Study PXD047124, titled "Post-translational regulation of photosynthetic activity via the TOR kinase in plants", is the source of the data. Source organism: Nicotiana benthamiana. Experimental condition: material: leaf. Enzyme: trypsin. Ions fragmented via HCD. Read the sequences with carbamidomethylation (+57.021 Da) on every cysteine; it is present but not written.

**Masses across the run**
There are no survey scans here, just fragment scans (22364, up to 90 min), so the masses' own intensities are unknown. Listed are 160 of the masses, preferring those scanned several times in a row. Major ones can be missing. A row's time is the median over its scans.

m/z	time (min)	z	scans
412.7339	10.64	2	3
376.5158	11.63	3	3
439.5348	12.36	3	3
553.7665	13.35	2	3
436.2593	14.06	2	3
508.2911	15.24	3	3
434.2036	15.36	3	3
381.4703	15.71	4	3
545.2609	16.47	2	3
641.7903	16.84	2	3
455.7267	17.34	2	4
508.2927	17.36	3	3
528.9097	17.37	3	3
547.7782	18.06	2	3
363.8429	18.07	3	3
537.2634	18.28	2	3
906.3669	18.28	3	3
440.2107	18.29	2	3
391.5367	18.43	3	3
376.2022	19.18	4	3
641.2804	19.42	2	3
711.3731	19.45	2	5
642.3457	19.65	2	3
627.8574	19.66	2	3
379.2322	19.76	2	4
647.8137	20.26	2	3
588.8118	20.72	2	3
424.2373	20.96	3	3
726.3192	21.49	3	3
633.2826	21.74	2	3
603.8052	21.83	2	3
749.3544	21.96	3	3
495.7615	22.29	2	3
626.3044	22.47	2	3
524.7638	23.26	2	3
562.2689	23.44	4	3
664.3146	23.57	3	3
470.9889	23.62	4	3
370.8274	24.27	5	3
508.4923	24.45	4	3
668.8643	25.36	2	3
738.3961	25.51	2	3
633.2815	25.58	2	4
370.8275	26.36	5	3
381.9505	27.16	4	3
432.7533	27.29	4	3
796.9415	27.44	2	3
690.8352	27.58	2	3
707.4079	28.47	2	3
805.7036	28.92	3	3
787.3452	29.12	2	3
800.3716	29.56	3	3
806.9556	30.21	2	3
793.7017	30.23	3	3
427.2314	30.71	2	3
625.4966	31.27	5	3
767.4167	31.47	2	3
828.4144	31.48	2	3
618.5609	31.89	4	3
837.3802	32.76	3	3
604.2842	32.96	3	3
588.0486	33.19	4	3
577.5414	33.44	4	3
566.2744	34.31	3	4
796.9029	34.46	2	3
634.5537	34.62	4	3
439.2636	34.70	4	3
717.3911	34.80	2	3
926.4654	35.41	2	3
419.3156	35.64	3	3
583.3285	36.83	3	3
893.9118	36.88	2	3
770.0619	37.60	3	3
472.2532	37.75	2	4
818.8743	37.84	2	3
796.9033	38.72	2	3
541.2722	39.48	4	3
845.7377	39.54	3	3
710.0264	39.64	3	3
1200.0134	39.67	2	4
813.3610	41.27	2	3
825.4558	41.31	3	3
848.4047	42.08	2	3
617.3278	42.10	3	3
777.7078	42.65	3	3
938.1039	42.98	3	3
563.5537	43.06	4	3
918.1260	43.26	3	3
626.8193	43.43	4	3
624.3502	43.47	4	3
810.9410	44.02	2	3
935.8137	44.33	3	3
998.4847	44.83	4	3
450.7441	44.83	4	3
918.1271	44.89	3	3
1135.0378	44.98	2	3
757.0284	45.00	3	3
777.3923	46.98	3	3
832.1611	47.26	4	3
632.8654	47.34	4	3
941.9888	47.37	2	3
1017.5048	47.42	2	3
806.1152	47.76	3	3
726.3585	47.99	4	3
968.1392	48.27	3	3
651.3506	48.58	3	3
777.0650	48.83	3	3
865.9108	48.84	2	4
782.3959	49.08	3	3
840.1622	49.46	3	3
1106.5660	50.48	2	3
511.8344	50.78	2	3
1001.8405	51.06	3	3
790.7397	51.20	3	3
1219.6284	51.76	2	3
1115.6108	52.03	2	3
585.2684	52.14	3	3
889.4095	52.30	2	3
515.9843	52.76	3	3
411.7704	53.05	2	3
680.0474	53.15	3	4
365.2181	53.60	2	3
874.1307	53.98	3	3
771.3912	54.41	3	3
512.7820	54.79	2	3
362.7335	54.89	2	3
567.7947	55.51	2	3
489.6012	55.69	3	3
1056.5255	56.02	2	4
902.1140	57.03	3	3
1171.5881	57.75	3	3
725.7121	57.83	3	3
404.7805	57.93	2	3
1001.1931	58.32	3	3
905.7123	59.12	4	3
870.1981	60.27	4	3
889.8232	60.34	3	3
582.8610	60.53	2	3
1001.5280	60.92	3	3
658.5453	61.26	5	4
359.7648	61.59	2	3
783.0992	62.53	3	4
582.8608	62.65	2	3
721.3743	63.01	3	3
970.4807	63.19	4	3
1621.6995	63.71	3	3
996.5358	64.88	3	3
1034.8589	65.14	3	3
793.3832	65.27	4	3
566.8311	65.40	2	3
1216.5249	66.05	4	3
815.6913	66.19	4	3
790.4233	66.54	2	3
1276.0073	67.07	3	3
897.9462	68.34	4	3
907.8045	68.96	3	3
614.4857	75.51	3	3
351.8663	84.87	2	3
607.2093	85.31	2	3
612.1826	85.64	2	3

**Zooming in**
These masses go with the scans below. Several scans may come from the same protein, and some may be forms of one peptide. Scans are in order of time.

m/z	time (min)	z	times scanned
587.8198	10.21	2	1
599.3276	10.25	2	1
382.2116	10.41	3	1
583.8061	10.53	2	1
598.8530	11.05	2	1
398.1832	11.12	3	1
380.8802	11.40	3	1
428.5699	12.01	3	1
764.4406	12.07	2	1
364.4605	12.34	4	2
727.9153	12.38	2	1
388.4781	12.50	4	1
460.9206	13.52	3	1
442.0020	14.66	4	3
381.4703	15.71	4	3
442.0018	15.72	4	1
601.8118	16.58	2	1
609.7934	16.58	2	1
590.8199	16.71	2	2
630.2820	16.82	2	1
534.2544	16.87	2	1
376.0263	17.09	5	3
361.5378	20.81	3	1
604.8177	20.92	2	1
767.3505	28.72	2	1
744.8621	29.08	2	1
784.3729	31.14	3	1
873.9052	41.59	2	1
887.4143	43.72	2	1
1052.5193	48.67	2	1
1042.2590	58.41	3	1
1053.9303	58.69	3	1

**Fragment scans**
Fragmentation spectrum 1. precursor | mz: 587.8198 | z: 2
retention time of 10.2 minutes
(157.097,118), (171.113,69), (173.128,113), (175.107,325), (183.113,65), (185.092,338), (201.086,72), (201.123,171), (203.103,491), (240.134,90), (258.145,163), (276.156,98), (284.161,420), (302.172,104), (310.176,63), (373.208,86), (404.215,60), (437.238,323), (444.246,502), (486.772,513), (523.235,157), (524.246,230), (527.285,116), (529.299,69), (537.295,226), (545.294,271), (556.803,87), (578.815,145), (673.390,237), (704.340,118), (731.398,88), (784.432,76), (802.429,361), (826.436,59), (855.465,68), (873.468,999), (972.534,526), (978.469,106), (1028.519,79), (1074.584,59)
Peptide call: TTVAEKTPAEK
Probability correct: 99%
Interpreted peaks: int(VA) 171.113; int(TV-28) 173.128; a2 175.107; int(TV-18) 183.113; b2-18 185.092; int(AE) 201.086; int(TV) 201.123; b2 203.103; y2-18 258.145; y2 276.156; b3-18 284.161; b3 302.172; b4 373.208; y8(2+) 437.238; y4 444.246; y9(2+) 486.772; y5-18 527.285; y10(2+) 537.295; y5 545.294; precursor-18(2+) 578.815; y6 673.390; b7 731.398; y7 802.429; y8-18 855.465; y8 873.468; y9 972.534; b10 1028.519

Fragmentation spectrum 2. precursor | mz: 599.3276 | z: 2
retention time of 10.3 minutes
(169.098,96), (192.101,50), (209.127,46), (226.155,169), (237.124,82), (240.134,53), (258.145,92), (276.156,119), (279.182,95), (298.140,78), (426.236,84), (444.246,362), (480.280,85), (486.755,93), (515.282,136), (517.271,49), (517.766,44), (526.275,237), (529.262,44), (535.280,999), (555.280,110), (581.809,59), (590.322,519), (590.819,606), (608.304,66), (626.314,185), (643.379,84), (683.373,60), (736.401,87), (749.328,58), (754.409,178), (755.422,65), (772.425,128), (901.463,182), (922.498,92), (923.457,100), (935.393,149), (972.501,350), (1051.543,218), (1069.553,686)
Peptide call: KPAEEKAPAEK
Probability correct: 99%
Interpreted peaks: int(PA) 169.098; b2-17 209.127; b2 226.155; int(APA) 240.134; y5(2+) 258.145; y2 276.156; b3-18 279.182; int(PAE) 298.140; b4 426.236; y4 444.246; y9(2+) 486.755; y5 515.282; b10-18(2+) 517.271; b10-17(2+) 517.766; b10(2+) 526.275; y10(2+) 535.280; b5 555.280; precursor-18(2+) 590.322; precursor-17(2+) 590.819; int(PAEEKA) 626.314; y6 643.379; b6 683.373; b7-18 736.401; b7 754.409; y7 772.425; y8 901.463; b9 922.498; y9 972.501; b10 1051.543; y10 1069.553

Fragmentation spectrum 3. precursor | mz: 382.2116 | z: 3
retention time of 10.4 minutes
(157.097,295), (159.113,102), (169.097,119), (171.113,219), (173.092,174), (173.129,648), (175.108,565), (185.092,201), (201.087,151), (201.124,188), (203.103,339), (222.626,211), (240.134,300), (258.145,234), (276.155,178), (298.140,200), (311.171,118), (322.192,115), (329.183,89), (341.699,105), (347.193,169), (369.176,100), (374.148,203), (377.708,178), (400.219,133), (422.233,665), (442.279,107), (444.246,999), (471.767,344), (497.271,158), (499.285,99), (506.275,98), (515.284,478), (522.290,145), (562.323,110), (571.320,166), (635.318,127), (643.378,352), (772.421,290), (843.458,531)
Peptide call: TTVAEKAPAEK
Probability correct: 99%
Interpreted peaks: int(AP) 169.097; int(VA) 171.113; int(AE-28) 173.092; int(TV-28) 173.129; a2 175.108; b2-18 185.092; int(AE) 201.087; int(TV) 201.124; b2 203.103; y4(2+) 222.626; int(APA) 240.134; y5(2+) 258.145; y2 276.155; int(PAE) 298.140; y6(2+) 322.192; y3-18 329.183; y3 347.193; int(APAE) 369.176; y7-18(2+) 377.708; int(AEKA) 400.219; y8(2+) 422.233; y4 444.246; y9(2+) 471.767; y5-18 497.271; y5 515.284; y10(2+) 522.290; y6 643.378; y7 772.421; y8 843.458

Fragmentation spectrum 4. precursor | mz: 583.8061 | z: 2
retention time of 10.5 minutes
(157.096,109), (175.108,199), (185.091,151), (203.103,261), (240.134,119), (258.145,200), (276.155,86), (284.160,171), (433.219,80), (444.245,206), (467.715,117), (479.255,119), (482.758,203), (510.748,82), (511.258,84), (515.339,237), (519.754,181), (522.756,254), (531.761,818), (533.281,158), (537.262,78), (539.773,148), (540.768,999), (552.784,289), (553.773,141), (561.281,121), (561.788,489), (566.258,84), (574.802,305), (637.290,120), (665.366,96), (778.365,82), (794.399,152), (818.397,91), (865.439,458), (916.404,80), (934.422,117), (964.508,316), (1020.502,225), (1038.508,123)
Peptide call: unknown

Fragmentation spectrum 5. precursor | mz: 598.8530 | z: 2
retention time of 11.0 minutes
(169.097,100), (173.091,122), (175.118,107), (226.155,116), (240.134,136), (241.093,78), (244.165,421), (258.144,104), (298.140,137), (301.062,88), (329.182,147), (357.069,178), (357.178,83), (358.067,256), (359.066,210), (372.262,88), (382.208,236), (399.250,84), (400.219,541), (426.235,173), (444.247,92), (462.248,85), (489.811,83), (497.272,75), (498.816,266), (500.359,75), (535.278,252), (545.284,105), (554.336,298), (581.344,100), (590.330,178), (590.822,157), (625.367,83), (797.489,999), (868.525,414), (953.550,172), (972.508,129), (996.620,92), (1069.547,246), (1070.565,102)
Peptide call: AEKAPAEKKPK
Probability correct: 99%
Interpreted peaks: int(AP) 169.097; a2 173.091; y2-18 226.155; b5-18(2+) 240.134; y2 244.165; int(EK) 258.144; int(PAE) 298.140; b3 329.182; y3 372.262; b4-18 382.208; y7(2+) 399.250; b4 400.219; int(EKAP) 426.235; y9-18(2+) 489.811; b5 497.272; y9(2+) 498.816; y4 500.359; y10-18(2+) 554.336; y7 797.489; y8 868.525; b9 953.550; y9 996.620

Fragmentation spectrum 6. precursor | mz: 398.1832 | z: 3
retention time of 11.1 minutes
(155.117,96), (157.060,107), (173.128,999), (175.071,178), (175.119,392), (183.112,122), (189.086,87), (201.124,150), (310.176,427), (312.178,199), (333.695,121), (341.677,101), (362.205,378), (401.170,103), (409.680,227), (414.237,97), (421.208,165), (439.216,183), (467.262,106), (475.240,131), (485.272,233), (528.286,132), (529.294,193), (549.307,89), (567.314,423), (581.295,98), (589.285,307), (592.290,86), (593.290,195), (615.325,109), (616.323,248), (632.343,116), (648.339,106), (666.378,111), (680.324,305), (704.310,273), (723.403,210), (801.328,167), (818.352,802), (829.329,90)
Peptide call: SSSINDNYHR
Probability correct: 99%
Interpreted peaks: b2-18 157.060; b2 175.071; y1 175.119; y2 312.178; y6-17(2+) 401.170; y6(2+) 409.680; y3 475.240; y4 589.285; y5 704.310; y6-17 801.328; y6 818.352

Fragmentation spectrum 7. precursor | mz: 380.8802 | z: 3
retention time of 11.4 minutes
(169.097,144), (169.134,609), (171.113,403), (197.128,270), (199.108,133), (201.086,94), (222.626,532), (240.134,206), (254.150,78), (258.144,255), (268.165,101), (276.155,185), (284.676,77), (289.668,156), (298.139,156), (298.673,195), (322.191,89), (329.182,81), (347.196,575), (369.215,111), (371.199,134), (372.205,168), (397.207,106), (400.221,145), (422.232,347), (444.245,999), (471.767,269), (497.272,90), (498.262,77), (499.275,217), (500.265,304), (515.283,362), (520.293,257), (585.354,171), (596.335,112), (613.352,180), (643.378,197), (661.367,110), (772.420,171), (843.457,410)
Peptide call: TPVAEKAPAEK
Probability correct: 99%
Interpreted peaks: int(AP) 169.097; int(PV-28) 169.134; a2 171.113; int(PV) 197.128; b2 199.108; int(AE) 201.086; y4(2+) 222.626; int(APA) 240.134; y5(2+) 258.144; int(PVA) 268.165; y2 276.155; int(PAE) 298.139; y6(2+) 322.191; y3-18 329.182; y3 347.196; b4 369.215; int(PVAE) 397.207; int(AEKA) 400.221; y8(2+) 422.232; y4 444.245; y9(2+) 471.767; y5-18 497.272; y5 515.283; y10(2+) 520.293; y6 643.378; y7 772.420; y8 843.457

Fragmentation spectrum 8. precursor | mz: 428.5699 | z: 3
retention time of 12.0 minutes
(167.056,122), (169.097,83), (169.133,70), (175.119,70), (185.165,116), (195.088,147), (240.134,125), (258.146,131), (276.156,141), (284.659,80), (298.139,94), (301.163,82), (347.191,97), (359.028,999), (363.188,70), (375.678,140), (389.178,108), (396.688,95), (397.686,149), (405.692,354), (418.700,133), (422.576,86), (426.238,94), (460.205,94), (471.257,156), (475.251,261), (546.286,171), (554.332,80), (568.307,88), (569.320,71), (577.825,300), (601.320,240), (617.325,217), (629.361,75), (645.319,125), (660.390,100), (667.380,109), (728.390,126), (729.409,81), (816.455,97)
Peptide call: AAEKAPVAAGAAEK
Probability correct: 99%
Interpreted peaks: y2-18 258.146; y2 276.156; b6(2+) 284.659; y3 347.191; b5 471.257; y5 475.251; y6 546.286; b6 568.307; y7 617.325; b7 667.380

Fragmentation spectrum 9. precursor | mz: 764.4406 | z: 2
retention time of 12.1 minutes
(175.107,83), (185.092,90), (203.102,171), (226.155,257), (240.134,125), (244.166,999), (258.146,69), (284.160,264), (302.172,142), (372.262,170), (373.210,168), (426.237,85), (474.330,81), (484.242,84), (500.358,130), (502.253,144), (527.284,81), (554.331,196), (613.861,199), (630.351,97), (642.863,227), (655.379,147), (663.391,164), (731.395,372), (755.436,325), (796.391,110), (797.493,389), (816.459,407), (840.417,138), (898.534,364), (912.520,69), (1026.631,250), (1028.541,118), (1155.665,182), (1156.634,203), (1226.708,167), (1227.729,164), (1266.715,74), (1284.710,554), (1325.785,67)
Against scan 1, this peptide measures about 353.24 Da heavier. Shared peaks include that scan's b2, b3, b4, b7 and b10. Moved by the same mass: scan 1's y4 to 797.493 (y7 here), y5 to 898.534 (y8 here), y6 to 1026.631 (y9 here), y7 to 1155.665 (y10 here), y8 to 1226.708 (y11 here).
Peptide call: TTVAEKTPAEKKPK
Probability correct: 99%
Interpreted peaks: a2 175.107; b2-18 185.092; b2 203.102; y2-18 226.155; int(EK-18) 240.134; y2 244.166; int(EK) 258.146; b3-18 284.160; b3 302.172; y3 372.262; b4 373.210; int(PAEK) 426.237; b5-18 484.242; y4 500.358; b5 502.253; int(PAEKK) 554.331; y11(2+) 613.861; b6 630.351; b12(2+) 642.863; y12(2+) 663.391; b7 731.395; precursor-18(2+) 755.436; y7 797.493; y8 898.534; y9 1026.631; b10 1028.541; y10 1155.665; b11 1156.634; y11 1226.708; b12-18 1266.715; b12 1284.710; y12 1325.785

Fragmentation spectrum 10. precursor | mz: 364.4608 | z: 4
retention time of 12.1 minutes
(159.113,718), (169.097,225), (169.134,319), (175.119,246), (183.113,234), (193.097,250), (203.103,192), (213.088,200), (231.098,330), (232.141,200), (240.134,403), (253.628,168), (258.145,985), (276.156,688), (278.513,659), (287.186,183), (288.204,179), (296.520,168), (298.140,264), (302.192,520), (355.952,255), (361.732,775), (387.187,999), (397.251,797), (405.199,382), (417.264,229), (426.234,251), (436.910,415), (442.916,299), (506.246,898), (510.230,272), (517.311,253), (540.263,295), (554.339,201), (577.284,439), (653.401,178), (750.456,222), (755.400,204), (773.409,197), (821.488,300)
Peptide call: KPAEKKPVATEEK
Probability correct: 99%
Interpreted peaks: int(PA) 169.097; y3(2+) 203.103; int(TE-18) 213.088; int(TE) 231.098; y4(2+) 253.628; y2-18 258.145; y2 276.156; int(PAE) 298.140; y3-18 387.187; y3 405.199; b4 426.234; b12(3+) 436.910; y12(3+) 442.916; y4 506.246; b10-17(2+) 517.311; b5 554.339; y5 577.284; y7-18 755.400; y7 773.409

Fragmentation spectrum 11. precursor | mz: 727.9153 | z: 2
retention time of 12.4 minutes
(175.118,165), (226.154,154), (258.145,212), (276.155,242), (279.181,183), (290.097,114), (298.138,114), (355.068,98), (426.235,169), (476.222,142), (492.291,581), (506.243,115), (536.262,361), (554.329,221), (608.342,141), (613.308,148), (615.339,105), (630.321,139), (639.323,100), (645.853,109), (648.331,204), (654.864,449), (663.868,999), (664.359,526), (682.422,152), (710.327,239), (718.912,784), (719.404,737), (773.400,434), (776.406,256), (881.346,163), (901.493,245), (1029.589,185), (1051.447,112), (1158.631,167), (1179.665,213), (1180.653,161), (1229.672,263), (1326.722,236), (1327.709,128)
The same neutral mass as scan 10, in a different charge state and at about the same time. Shared peaks include that scan's b4, b5, y2, y4 and y7.
Peptide call: KPAEKKPVATEEK
Probability correct: 99%
Interpreted peaks: b2 226.154; y2-18 258.145; y2 276.155; b3-18 279.181; int(PAE) 298.138; b4 426.235; y4 506.243; b5 554.329; y11(2+) 615.339; b12-18(2+) 645.853; b12(2+) 654.864; y12(2+) 663.868; b6 682.422; precursor-18(2+) 718.912; precursor-17(2+) 719.404; y7 773.400; y8 901.493; y9 1029.589; y10 1158.631; b11 1179.665; y11 1229.672; y12 1326.722

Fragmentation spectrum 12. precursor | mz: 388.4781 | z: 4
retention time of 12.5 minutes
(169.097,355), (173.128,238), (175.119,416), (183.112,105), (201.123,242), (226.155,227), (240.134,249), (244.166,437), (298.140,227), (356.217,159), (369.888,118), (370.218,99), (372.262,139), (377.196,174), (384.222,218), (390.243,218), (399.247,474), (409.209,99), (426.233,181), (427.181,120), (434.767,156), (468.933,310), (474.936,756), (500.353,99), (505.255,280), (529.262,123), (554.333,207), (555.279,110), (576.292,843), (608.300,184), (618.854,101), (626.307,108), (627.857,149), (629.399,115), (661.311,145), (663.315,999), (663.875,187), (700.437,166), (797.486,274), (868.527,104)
Relative to scan 2, this peptide measures about 353.24 Da heavier. Shared peaks include scan 2's b2, b4 and b5. Moved by the same mass, divided by the ion's charge: that scan's y2 to 629.399 (y5 here), y4 to 797.486 (y7 here), y5 to 868.527 (y8 here), y5(2+) to 434.767 (y8(2+) here).
Peptide call: KPAEEKAPAEKKPK
Probability correct: 99%
Interpreted peaks: int(PA) 169.097; b2 226.155; int(APA) 240.134; y2 244.166; int(PAE) 298.140; y3 372.262; precursor-17(4+) 384.222; y7-18(2+) 390.243; y7(2+) 399.247; b4-17 409.209; b4 426.233; int(PAEE) 427.181; y8(2+) 434.767; b13(3+) 468.933; y13(3+) 474.936; y4 500.353; y10-18(2+) 554.333; b5 555.279; y11-18(2+) 618.854; y11(2+) 627.857; y5 629.399; y6 700.437; y7 797.486; y8 868.527

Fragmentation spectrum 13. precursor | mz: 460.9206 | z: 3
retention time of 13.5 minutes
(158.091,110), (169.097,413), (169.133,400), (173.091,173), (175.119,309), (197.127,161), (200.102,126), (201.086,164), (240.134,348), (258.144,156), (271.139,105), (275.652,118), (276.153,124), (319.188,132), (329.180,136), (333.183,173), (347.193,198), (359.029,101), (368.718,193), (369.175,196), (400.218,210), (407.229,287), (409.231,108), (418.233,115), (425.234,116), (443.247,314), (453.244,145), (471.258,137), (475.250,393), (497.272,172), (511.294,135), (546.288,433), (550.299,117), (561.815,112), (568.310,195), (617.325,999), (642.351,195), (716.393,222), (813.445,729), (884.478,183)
Compared with scan 8, the neutral mass is about 97.05 Da heavier. The peaks in common include scan 8's y2, y3, y5, y6 and y7. Shifted by that mass, divided by the ion's charge: scan 8's b5 to 568.310 (b6 here), b6(2+) to 333.183 (b7(2+) here).
Peptide call: PAAEKAPVAAGAAEK
Probability correct: 99%
Interpreted peaks: b2 169.097; int(PV-28) 169.133; int(AE-28) 173.091; int(PV) 197.127; int(AAG) 200.102; int(AE) 201.086; b3 240.134; y2-18 258.144; int(AAGA) 271.139; b6-18(2+) 275.652; y2 276.153; y3-18 329.180; b7(2+) 333.183; y3 347.193; b4 369.175; y4-18 400.218; y9(2+) 407.229; b9-18(2+) 409.231; y4 418.233; y5 475.250; b5 497.272; y6 546.288; b6-18 550.299; b6 568.310; y7 617.325; y14(2+) 642.351; y8 716.393; y9 813.445; y10 884.478

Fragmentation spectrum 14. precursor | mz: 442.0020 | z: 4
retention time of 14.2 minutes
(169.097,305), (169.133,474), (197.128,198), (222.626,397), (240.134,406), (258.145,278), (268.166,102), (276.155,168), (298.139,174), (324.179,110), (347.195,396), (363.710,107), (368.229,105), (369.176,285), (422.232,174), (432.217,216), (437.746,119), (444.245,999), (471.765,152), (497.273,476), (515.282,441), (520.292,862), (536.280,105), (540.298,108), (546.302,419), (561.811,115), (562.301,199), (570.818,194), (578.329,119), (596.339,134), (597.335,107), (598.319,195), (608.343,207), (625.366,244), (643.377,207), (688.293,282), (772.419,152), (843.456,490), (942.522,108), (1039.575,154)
Against scan 7, the neutral mass is about 624.36 Da heavier. Recurring here: scan 7's y5, y5(2+), y6, y7, y8, y8(2+), y9(2+) and y10(2+).
Peptide call: KPAAEKTPVAEKAPAEK
Probability correct: 99%
Interpreted peaks: int(PA) 169.097; int(PV-28) 169.133; int(PV) 197.128; y4(2+) 222.626; b5-18(2+) 240.134; y5(2+) 258.145; int(PVA) 268.166; y2 276.155; int(PAE) 298.139; y3 347.195; b7(2+) 363.710; b4 368.229; int(PAAE) 369.176; y8(2+) 422.232; precursor-17(4+) 437.746; y4 444.245; y9(2+) 471.765; b5 497.273; y5 515.282; y10(2+) 520.292; b16(3+) 540.298; y16(3+) 546.302; b11(2+) 561.811; y11-17(2+) 562.301; y11(2+) 570.818; int(PVAEKA) 596.339; int(PAAEKT) 598.319; b6-17 608.343; b6 625.366; y6 643.377; y7 772.419; y8 843.456; y9 942.522; y10 1039.575

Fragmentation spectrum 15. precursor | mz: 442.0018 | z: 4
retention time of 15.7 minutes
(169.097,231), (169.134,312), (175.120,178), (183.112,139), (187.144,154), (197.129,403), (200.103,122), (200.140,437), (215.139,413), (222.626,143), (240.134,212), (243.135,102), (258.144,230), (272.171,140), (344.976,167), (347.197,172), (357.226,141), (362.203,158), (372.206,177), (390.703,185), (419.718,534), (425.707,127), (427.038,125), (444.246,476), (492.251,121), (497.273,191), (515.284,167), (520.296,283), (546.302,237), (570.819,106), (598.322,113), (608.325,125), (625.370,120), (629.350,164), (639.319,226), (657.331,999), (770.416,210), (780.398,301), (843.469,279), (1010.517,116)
The same precursor as scan 14, but 2 min later. Shared peaks include scan 14's y4, y4(2+), y5, y5(2+), y8, y10(2+), y11(2+) and y16(3+).
Peptide call: KPAAEKTPVAEKAPAEK
Probability correct: 99%
Interpreted peaks: y4(2+) 222.626; b5-18(2+) 240.134; y5(2+) 258.144; y3 347.197; y4 444.246; b5 497.273; y5 515.284; y10(2+) 520.296; y16(3+) 546.302; y11(2+) 570.819; int(PAAEKT) 598.322; b6 625.370; y15(2+) 770.416; y8 843.469

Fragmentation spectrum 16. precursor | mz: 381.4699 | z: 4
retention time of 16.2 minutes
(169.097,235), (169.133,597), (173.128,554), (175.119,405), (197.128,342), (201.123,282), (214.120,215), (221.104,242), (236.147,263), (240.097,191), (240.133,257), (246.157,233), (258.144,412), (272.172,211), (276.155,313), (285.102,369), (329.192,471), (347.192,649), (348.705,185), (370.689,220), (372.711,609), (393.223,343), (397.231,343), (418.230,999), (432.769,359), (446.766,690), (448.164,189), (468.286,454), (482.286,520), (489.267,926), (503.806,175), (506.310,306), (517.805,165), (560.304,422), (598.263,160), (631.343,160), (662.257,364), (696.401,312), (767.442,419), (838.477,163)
Peptide call: unknown

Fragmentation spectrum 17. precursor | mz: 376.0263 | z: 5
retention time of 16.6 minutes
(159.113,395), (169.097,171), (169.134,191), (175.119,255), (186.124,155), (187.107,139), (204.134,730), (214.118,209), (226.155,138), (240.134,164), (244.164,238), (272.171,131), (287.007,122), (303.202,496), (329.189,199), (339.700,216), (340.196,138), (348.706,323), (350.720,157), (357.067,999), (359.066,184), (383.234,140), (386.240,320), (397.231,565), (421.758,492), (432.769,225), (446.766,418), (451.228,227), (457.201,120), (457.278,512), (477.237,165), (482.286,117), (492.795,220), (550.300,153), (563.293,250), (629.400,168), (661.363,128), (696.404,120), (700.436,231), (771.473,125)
Peptide call: not identified

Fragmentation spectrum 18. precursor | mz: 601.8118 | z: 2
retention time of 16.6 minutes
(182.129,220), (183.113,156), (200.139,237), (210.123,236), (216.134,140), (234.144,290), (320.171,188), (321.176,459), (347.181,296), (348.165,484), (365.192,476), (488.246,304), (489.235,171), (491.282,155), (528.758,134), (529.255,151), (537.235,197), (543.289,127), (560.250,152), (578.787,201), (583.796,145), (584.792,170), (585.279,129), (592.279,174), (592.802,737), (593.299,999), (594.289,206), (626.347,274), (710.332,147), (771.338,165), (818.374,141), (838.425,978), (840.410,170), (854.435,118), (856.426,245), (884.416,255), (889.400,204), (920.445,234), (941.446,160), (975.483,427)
Peptide call: QVHPDIGISSK plus a sodium ion in place of a proton (+21.982 Da), site not determined
Probability correct: 90%
Interpreted peaks: a2 200.139; b2-18 210.123; y2-18 216.134; y2 234.144; y3 321.176; b3-18 347.181; b3-17 348.165; b3 365.192; y9(2+) 488.246; y5 491.282; b10(2+) 528.758; precursor-18(2+) 592.802; precursor-17(2+) 593.299; y8 838.425; y9 975.483

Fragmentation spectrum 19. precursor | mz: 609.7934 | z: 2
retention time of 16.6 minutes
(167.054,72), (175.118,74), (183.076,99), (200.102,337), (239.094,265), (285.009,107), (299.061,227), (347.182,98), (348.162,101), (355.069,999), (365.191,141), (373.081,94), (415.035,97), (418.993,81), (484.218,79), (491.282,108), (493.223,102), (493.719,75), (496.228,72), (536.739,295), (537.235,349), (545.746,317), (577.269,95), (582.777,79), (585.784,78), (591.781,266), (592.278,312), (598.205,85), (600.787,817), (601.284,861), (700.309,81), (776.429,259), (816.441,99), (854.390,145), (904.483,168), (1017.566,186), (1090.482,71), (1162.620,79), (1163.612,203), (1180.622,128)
Compared with scan 18, the neutral mass is about 15.96 Da heavier. Shared peaks include that scan's b3 and y5. Shifted by that mass, divided by the ion's charge: that scan's b10(2+) to 536.739, y8 to 854.390, y9(2+) to 496.228.
Peptide call: QVHPDIGISSK, carrying a calcium ion in place of two protons (+37.947 Da) at an undetermined site
Probability correct: 90%
Interpreted peaks: b3-18 347.182; b3-17 348.162; b3 365.191; b9-18(2+) 484.218; y5 491.282; b9(2+) 493.223; y9(2+) 496.228; b10(2+) 536.739; precursor-18(2+) 600.787; precursor-17(2+) 601.284; y8 854.390

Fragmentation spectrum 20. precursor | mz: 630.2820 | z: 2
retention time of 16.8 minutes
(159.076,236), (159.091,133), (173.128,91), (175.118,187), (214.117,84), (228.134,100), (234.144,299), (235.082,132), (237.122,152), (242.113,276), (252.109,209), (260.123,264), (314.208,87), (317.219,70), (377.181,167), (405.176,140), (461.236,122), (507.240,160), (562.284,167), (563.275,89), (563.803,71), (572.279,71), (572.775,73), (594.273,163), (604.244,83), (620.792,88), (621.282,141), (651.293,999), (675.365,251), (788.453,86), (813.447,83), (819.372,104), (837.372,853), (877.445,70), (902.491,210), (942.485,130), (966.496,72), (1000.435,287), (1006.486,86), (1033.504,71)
Peptide call: TGTYWGSGTDSK
Probability correct: 99%
Interpreted peaks: b2 159.076; imm. W 159.091; y2 234.144; b3-18 242.113; b3 260.123; b4-18 405.176; y5 507.240; y6 594.273; y7 651.293; y8 837.372; y9 1000.435

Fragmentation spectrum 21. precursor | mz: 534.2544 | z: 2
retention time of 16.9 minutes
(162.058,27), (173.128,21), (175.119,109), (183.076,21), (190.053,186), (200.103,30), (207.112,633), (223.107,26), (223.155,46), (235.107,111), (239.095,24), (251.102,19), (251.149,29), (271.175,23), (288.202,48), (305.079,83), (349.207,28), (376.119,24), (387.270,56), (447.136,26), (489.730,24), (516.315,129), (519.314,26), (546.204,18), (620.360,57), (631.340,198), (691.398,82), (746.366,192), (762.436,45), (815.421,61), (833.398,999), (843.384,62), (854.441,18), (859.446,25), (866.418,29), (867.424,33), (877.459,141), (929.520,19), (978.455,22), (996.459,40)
Peptide call: AYSDDEVIR
Probability correct: 99%
Interpreted peaks: y1 175.119; a2 207.112; int(YS-28) 223.107; b2 235.107; int(YS) 251.102; y2-17 271.175; y2 288.202; y3 387.270; int(SDDE) 447.136; y8-18(2+) 489.730; y4 516.315; y5 631.340; y6 746.366; y7 833.398; y8-18 978.455; y8 996.459

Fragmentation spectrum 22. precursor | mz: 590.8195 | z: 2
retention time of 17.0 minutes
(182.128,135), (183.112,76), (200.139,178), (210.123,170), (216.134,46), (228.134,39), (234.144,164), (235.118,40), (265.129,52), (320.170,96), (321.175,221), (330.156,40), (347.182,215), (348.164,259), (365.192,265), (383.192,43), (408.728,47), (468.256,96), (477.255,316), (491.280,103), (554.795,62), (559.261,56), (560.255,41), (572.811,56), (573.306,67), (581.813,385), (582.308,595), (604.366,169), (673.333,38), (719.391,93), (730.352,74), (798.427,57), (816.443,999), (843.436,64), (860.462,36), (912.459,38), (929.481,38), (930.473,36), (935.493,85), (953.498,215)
Compared with scan 18, this peptide measures about 21.98 Da lighter. The peaks in common include that scan's b3, y2, y3 and y5. Shifted by that mass, divided by the ion's charge: scan 18's y8 to 816.443, y9 to 953.498, y9(2+) to 477.255.
Peptide call: QVHPDIGISSK
Probability correct: 99%
Interpreted peaks: a2 200.139; b2-18 210.123; y2-18 216.134; b2 228.134; y2 234.144; int(HP) 235.118; y3 321.175; b3-18 347.182; b3-17 348.164; b3 365.192; int(PDIG) 383.192; y8(2+) 408.728; y9(2+) 477.255; y5 491.280; b5-18 559.261; precursor-18(2+) 581.813; precursor-17(2+) 582.308; y6 604.366; b6-17 673.333; y7 719.391; b7-17 730.352; y8-18 798.427; y8 816.443; b8-17 843.436; b8 860.462; b9-18 929.481; b9-17 930.473; y9-18 935.493; y9 953.498

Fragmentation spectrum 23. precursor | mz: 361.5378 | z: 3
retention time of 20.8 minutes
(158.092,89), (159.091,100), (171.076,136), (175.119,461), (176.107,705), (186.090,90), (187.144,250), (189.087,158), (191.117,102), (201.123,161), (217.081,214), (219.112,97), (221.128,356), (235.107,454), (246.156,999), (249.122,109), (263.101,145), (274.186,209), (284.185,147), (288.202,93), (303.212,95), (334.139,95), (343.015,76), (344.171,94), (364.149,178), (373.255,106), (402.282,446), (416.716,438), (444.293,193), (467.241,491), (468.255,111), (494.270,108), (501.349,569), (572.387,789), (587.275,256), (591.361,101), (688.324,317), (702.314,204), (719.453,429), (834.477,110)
Peptide call: FTDFAVVRK
Probability correct: 99%
Interpreted peaks: a2 221.128; b2 249.122; y2 303.212; int(DFA) 334.139; b3 364.149; y3 402.282; y4 501.349; y5 572.387; y6 719.453; y7 834.477

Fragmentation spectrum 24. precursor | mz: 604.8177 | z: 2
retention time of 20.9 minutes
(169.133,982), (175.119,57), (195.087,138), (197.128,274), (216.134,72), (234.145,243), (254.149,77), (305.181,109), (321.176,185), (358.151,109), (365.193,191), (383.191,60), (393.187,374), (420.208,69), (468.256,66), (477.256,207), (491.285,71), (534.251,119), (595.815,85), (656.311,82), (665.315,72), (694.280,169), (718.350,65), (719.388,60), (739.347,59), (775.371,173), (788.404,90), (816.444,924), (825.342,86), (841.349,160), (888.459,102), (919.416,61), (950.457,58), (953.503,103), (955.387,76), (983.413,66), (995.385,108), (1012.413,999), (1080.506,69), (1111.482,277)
Against scan 22, the neutral mass is about 28.00 Da heavier. Recurring here: scan 22's y2, y3, y5, y7, y8, y9 and y9(2+). Moved by the same mass: that scan's b3 to 393.187, b8 to 888.459.
Peptide call: (fo)-QVHPDIGISSK
Probability correct: 85%
Competing matches: something else (confidence 15%)
Interpreted peaks: y2-18 216.134; y2 234.145; y3 321.176; a3 365.193; int(PDIG) 383.191; b3 393.187; y9(2+) 477.256; y5 491.285; precursor-18(2+) 595.815; b6 718.350; y7 719.388; b7 775.371; y8 816.444; b8 888.459; y9 953.503

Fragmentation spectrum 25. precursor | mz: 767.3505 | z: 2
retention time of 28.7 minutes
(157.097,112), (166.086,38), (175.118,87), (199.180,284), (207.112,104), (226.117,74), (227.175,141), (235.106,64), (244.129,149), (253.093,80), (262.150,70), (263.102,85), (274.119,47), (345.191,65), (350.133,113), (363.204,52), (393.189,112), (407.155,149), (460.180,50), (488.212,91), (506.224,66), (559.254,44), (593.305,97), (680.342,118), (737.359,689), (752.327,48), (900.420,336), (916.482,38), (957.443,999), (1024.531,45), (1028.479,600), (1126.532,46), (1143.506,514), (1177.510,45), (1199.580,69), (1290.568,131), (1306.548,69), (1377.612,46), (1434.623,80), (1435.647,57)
Peptide call: VGSFDAGYGSSIMSR
Probability correct: 99%
Interpreted peaks: b2 157.097; y1 175.118; int(SF-28) 207.112; b3-18 226.117; int(SF) 235.106; b3 244.129; y2 262.150; int(FD) 263.102; int(SFD) 350.133; y3 393.189; int(GSFD) 407.155; b5-18 488.212; b5 506.224; b6-18 559.254; y5 593.305; y6 680.342; y7 737.359; y8 900.420; y9 957.443; y10 1028.479; y11 1143.506; y12 1290.568; y13 1377.612; y14 1434.623

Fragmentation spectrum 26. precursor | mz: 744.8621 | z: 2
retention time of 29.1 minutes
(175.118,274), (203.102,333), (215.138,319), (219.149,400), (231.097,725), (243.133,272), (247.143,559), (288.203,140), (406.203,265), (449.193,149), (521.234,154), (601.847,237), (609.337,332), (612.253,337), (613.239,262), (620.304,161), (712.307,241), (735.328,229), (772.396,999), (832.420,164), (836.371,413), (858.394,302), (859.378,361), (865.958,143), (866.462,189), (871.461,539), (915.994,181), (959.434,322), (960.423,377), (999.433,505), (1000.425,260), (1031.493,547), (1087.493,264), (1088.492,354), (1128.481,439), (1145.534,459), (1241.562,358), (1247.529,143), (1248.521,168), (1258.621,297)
Peptide call: TELNCVYTAYVR
Probability correct: 99%
Interpreted peaks: y1 175.118; a2 203.102; b2 231.097; y5 609.337; y6 772.396; y7 871.461; y8 1031.493; y9 1145.534; y10 1258.621

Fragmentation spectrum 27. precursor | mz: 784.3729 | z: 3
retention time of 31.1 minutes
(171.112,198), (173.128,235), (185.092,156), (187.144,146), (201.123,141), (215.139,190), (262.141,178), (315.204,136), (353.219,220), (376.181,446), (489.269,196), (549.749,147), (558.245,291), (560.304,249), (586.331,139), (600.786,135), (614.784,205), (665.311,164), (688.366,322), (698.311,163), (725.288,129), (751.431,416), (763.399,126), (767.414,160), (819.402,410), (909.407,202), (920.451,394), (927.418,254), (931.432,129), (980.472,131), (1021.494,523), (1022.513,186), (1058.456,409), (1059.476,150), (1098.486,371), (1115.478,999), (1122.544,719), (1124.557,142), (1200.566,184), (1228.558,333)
Peptide call: LGRPEDDGSMGITTTMQAINDK selected as M+1
Probability correct: 99%
Interpreted peaks: b2 171.112; int(IT-28) 187.144; int(IT) 215.139; y2 262.141; y3 376.181; y4 489.269; b11(2+) 558.245; y5 560.304; b12(2+) 614.784; b13(2+) 665.311; y6 688.366; y7 819.402; b9-18 909.407; y8 920.451; b9 927.418; b18(2+) 931.432; y9 1021.494; b10 1058.456; b11 1115.478; y10 1122.544; a12 1200.566; b12 1228.558

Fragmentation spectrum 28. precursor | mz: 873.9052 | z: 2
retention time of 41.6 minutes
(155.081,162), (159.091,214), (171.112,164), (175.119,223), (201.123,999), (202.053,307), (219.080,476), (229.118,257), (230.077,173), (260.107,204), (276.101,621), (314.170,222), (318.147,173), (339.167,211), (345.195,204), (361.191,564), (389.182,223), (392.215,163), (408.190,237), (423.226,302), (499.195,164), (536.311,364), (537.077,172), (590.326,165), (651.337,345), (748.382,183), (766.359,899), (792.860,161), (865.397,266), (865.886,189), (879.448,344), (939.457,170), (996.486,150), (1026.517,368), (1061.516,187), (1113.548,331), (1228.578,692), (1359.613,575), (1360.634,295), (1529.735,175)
Peptide call: AM(ox)GIMNSFIN(deam)DIFEK
Probability correct: 99%
Interpreted peaks: b2-64 155.081; b2 219.080; b3 276.101; int(M(ox)GI) 318.147; a4 361.191; b4 389.182; y3 423.226; y4 536.311; y5 651.337; y6 766.359; precursor-17(2+) 865.397; y7 879.448; y8 1026.517; y9 1113.548

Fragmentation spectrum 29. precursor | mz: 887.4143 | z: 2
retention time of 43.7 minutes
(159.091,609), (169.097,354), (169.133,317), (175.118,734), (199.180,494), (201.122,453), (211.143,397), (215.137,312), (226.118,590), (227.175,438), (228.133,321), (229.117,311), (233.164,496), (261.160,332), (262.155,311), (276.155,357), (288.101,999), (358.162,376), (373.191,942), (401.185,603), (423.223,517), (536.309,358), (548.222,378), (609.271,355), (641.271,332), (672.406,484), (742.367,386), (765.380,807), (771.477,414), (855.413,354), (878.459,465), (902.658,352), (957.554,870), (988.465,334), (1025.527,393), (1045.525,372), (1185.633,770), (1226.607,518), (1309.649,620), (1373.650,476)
Peptide call: (fo)-AMGIM(ox)NSFINDIFEK
Probability correct: 90%
Interpreted peaks: y2 276.155; b3 288.101; a4 373.191; b4 401.185; y3 423.223; y4 536.309; b5 548.222; y6 765.380; precursor-64(2+) 855.413; y7 878.459; y8 1025.527; y10 1226.607; y11-64 1309.649; y11 1373.650

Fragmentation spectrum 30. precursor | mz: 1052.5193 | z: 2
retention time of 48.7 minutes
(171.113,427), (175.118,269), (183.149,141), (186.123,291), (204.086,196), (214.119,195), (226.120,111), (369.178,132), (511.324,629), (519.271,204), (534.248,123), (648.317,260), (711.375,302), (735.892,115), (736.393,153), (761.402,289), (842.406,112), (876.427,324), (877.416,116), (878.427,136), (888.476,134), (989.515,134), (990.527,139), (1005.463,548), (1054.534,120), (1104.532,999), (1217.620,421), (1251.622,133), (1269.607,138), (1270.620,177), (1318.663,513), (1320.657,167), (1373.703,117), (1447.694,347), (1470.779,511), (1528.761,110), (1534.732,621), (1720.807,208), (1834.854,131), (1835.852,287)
Peptide call: VAVDGQSETIVEDIENMVR
Probability correct: 99%
Interpreted peaks: b2 171.113; y1 175.118; y4 519.271; y5 648.317; y6 761.402; y7 876.427; y8 1005.463; y9 1104.532; y10 1217.620; y11 1318.663; y12 1447.694; y13 1534.732; y16 1834.854; y16+i 1835.852

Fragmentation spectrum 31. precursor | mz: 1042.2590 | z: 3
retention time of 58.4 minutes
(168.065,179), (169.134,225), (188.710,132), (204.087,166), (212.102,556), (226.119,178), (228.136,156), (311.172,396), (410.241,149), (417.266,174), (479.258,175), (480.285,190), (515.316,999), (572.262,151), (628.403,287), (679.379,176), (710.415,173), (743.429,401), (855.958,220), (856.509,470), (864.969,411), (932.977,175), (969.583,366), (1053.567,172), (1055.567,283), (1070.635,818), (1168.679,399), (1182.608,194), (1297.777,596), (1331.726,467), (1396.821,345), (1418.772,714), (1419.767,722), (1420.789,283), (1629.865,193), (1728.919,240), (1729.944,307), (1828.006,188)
Peptide call: (pyro)-QISPVPIHLSIYSPNVVNLTLIDLPGLTK
Probability correct: 90%
Interpreted peaks: int(PN) 212.102; int(NL) 228.136; int(PNV) 311.172; int(PNVV) 410.241; y5 515.316; y6 628.403; y7 743.429; b16-18(2+) 855.958; y8 856.509; b16(2+) 864.969; y9 969.583; y10 1070.635; b11 1168.679; y12 1297.777; b12 1331.726; y13 1396.821; b13 1418.772; b13+i 1419.767; b15 1629.865; b16 1728.919; b17 1828.006

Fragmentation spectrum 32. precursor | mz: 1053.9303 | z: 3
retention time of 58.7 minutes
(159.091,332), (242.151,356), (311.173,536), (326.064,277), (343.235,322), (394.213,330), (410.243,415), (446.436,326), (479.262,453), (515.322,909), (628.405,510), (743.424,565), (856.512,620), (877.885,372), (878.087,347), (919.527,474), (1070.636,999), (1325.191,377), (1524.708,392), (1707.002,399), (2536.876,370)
Peptide call: QISNVPIHLSIYSPNVVDLTLIDLPGLTK
Probability correct: 60%
Competing matches: something else (confidence 40%)
Interpreted peaks: b2 242.151; b3-18 311.173; y3-18 343.235; int(PNVV) 410.243; y5 515.322; y6 628.405; y7 743.424; y8 856.512; y10 1070.636

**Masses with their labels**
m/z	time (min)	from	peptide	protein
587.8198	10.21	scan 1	TTVAEKTPAEK	a variant or close relative of H2b
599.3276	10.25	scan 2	KPAEEKAPAEK	a variant or close relative of H2b
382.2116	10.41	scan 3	TTVAEKAPAEK	a variant or close relative of H2b
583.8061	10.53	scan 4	unlabelled	-
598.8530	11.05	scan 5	AEKAPAEKKPK	a variant or close relative of H2b
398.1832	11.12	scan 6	SSSINDNYHR	1,4-dihydroxy-2-naphthoyl-CoA synthase (A0A1U7UZC5)
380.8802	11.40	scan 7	TPVAEKAPAEK	a variant or close relative of H2b
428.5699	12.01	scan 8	AAEKAPVAAGAAEK	H2b
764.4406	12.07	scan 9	TTVAEKTPAEKKPK	a variant or close relative of H2b
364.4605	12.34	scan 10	KPAEKKPVATEEK	a variant or close relative of H2b
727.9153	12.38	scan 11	KPAEKKPVATEEK	a variant or close relative of H2b
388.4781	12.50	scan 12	KPAEEKAPAEKKPK	a variant or close relative of H2b
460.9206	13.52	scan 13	PAAEKAPVAAGAAEK	H2b
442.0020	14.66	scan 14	KPAAEKTPVAEKAPAEK	a variant or close relative of H2b
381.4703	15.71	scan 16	unlabelled	-
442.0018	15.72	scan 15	KPAAEKTPVAEKAPAEK	a variant or close relative of H2b
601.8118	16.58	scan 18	QVHPDIGISSK and a sodium ion in place of a proton (+21.982 Da), position not fixed by the fragments	H2b
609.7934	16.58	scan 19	QVHPDIGISSK with a calcium ion in place of two protons (+37.947 Da); the site is not settled	H2b
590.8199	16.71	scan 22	QVHPDIGISSK	H2b
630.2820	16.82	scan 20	TGTYWGSGTDSK	Lipoxygenase homology domain-containing protein 1-like (A0A1U7VQC1)
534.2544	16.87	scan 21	AYSDDEVIR	Annexin (A0A1U7XCG9) (or a close relative)
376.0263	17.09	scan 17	unlabelled	-
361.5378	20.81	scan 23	FTDFAVVRK	Dynamin-related protein 1E-like (A0A1U7YAG0)
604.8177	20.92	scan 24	(fo)-QVHPDIGISSK	H2b
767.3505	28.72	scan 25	VGSFDAGYGSSIMSR	1,4-dihydroxy-2-naphthoyl-CoA synthase (A0A1U7UZC5)
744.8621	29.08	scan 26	TELNCVYTAYVR	Lipoxygenase homology domain-containing protein 1-like (A0A1U7VQC1)
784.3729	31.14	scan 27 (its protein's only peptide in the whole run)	LGRPEDDGSMGITTTMQAINDK selected as M+1	G3BP-like protein isoform X1 (A0A1U7WDQ4) (rests on one peptide)
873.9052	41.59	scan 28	AM(ox)GIMNSFIN(deam)DIFEK	H2b
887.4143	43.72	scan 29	(fo)-AMGIM(ox)NSFINDIFEK	H2b
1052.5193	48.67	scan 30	VAVDGQSETIVEDIENMVR	Dynamin-related protein 1E-like (A0A1U7YAG0)
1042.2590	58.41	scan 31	(pyro)-QISPVPIHLSIYSPNVVNLTLIDLPGLTK	Dynamin-related protein 1E-like (A0A1U7YAG0)
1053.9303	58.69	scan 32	QISNVPIHLSIYSPNVVDLTLIDLPGLTK (uncertain)	a variant or close relative of Dynamin-related protein 1E-like (A0A1U7YAG0), if the peptide is right

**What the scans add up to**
- Scans 1, 2, 3, 5, 7, 8, 9, 10, 11, 12, 13, 14, 15, 18, 19, 22, 24, 28 and 29: 13 peptides of Histone H2B (H2b, A2IBL2, Nicotiana benthamiana) or of its close relatives.
- Scans 6 and 25: 2 peptides of 1,4-dihydroxy-2-naphthoyl-CoA synthase (LOC104210817, A0A1U7UZC5, Nicotiana sylvestris). These scans cover residues 38-47 and 208-222 of its 334 residues.
- Scans 20 and 26: 2 peptides of Lipoxygenase homology domain-containing protein 1-like (LOC104216231, A0A1U7VQC1, Nicotiana sylvestris). These scans cover residues 27-50 of its 183 residues.
- Scans 23, 30 and 31: 3 peptides of Dynamin-related protein 1E-like (LOC104245072, A0A1U7YAG0, Nicotiana sylvestris). These scans cover residues 98-106 and 121-168 of its 614 residues. Scan 32 may belong here too.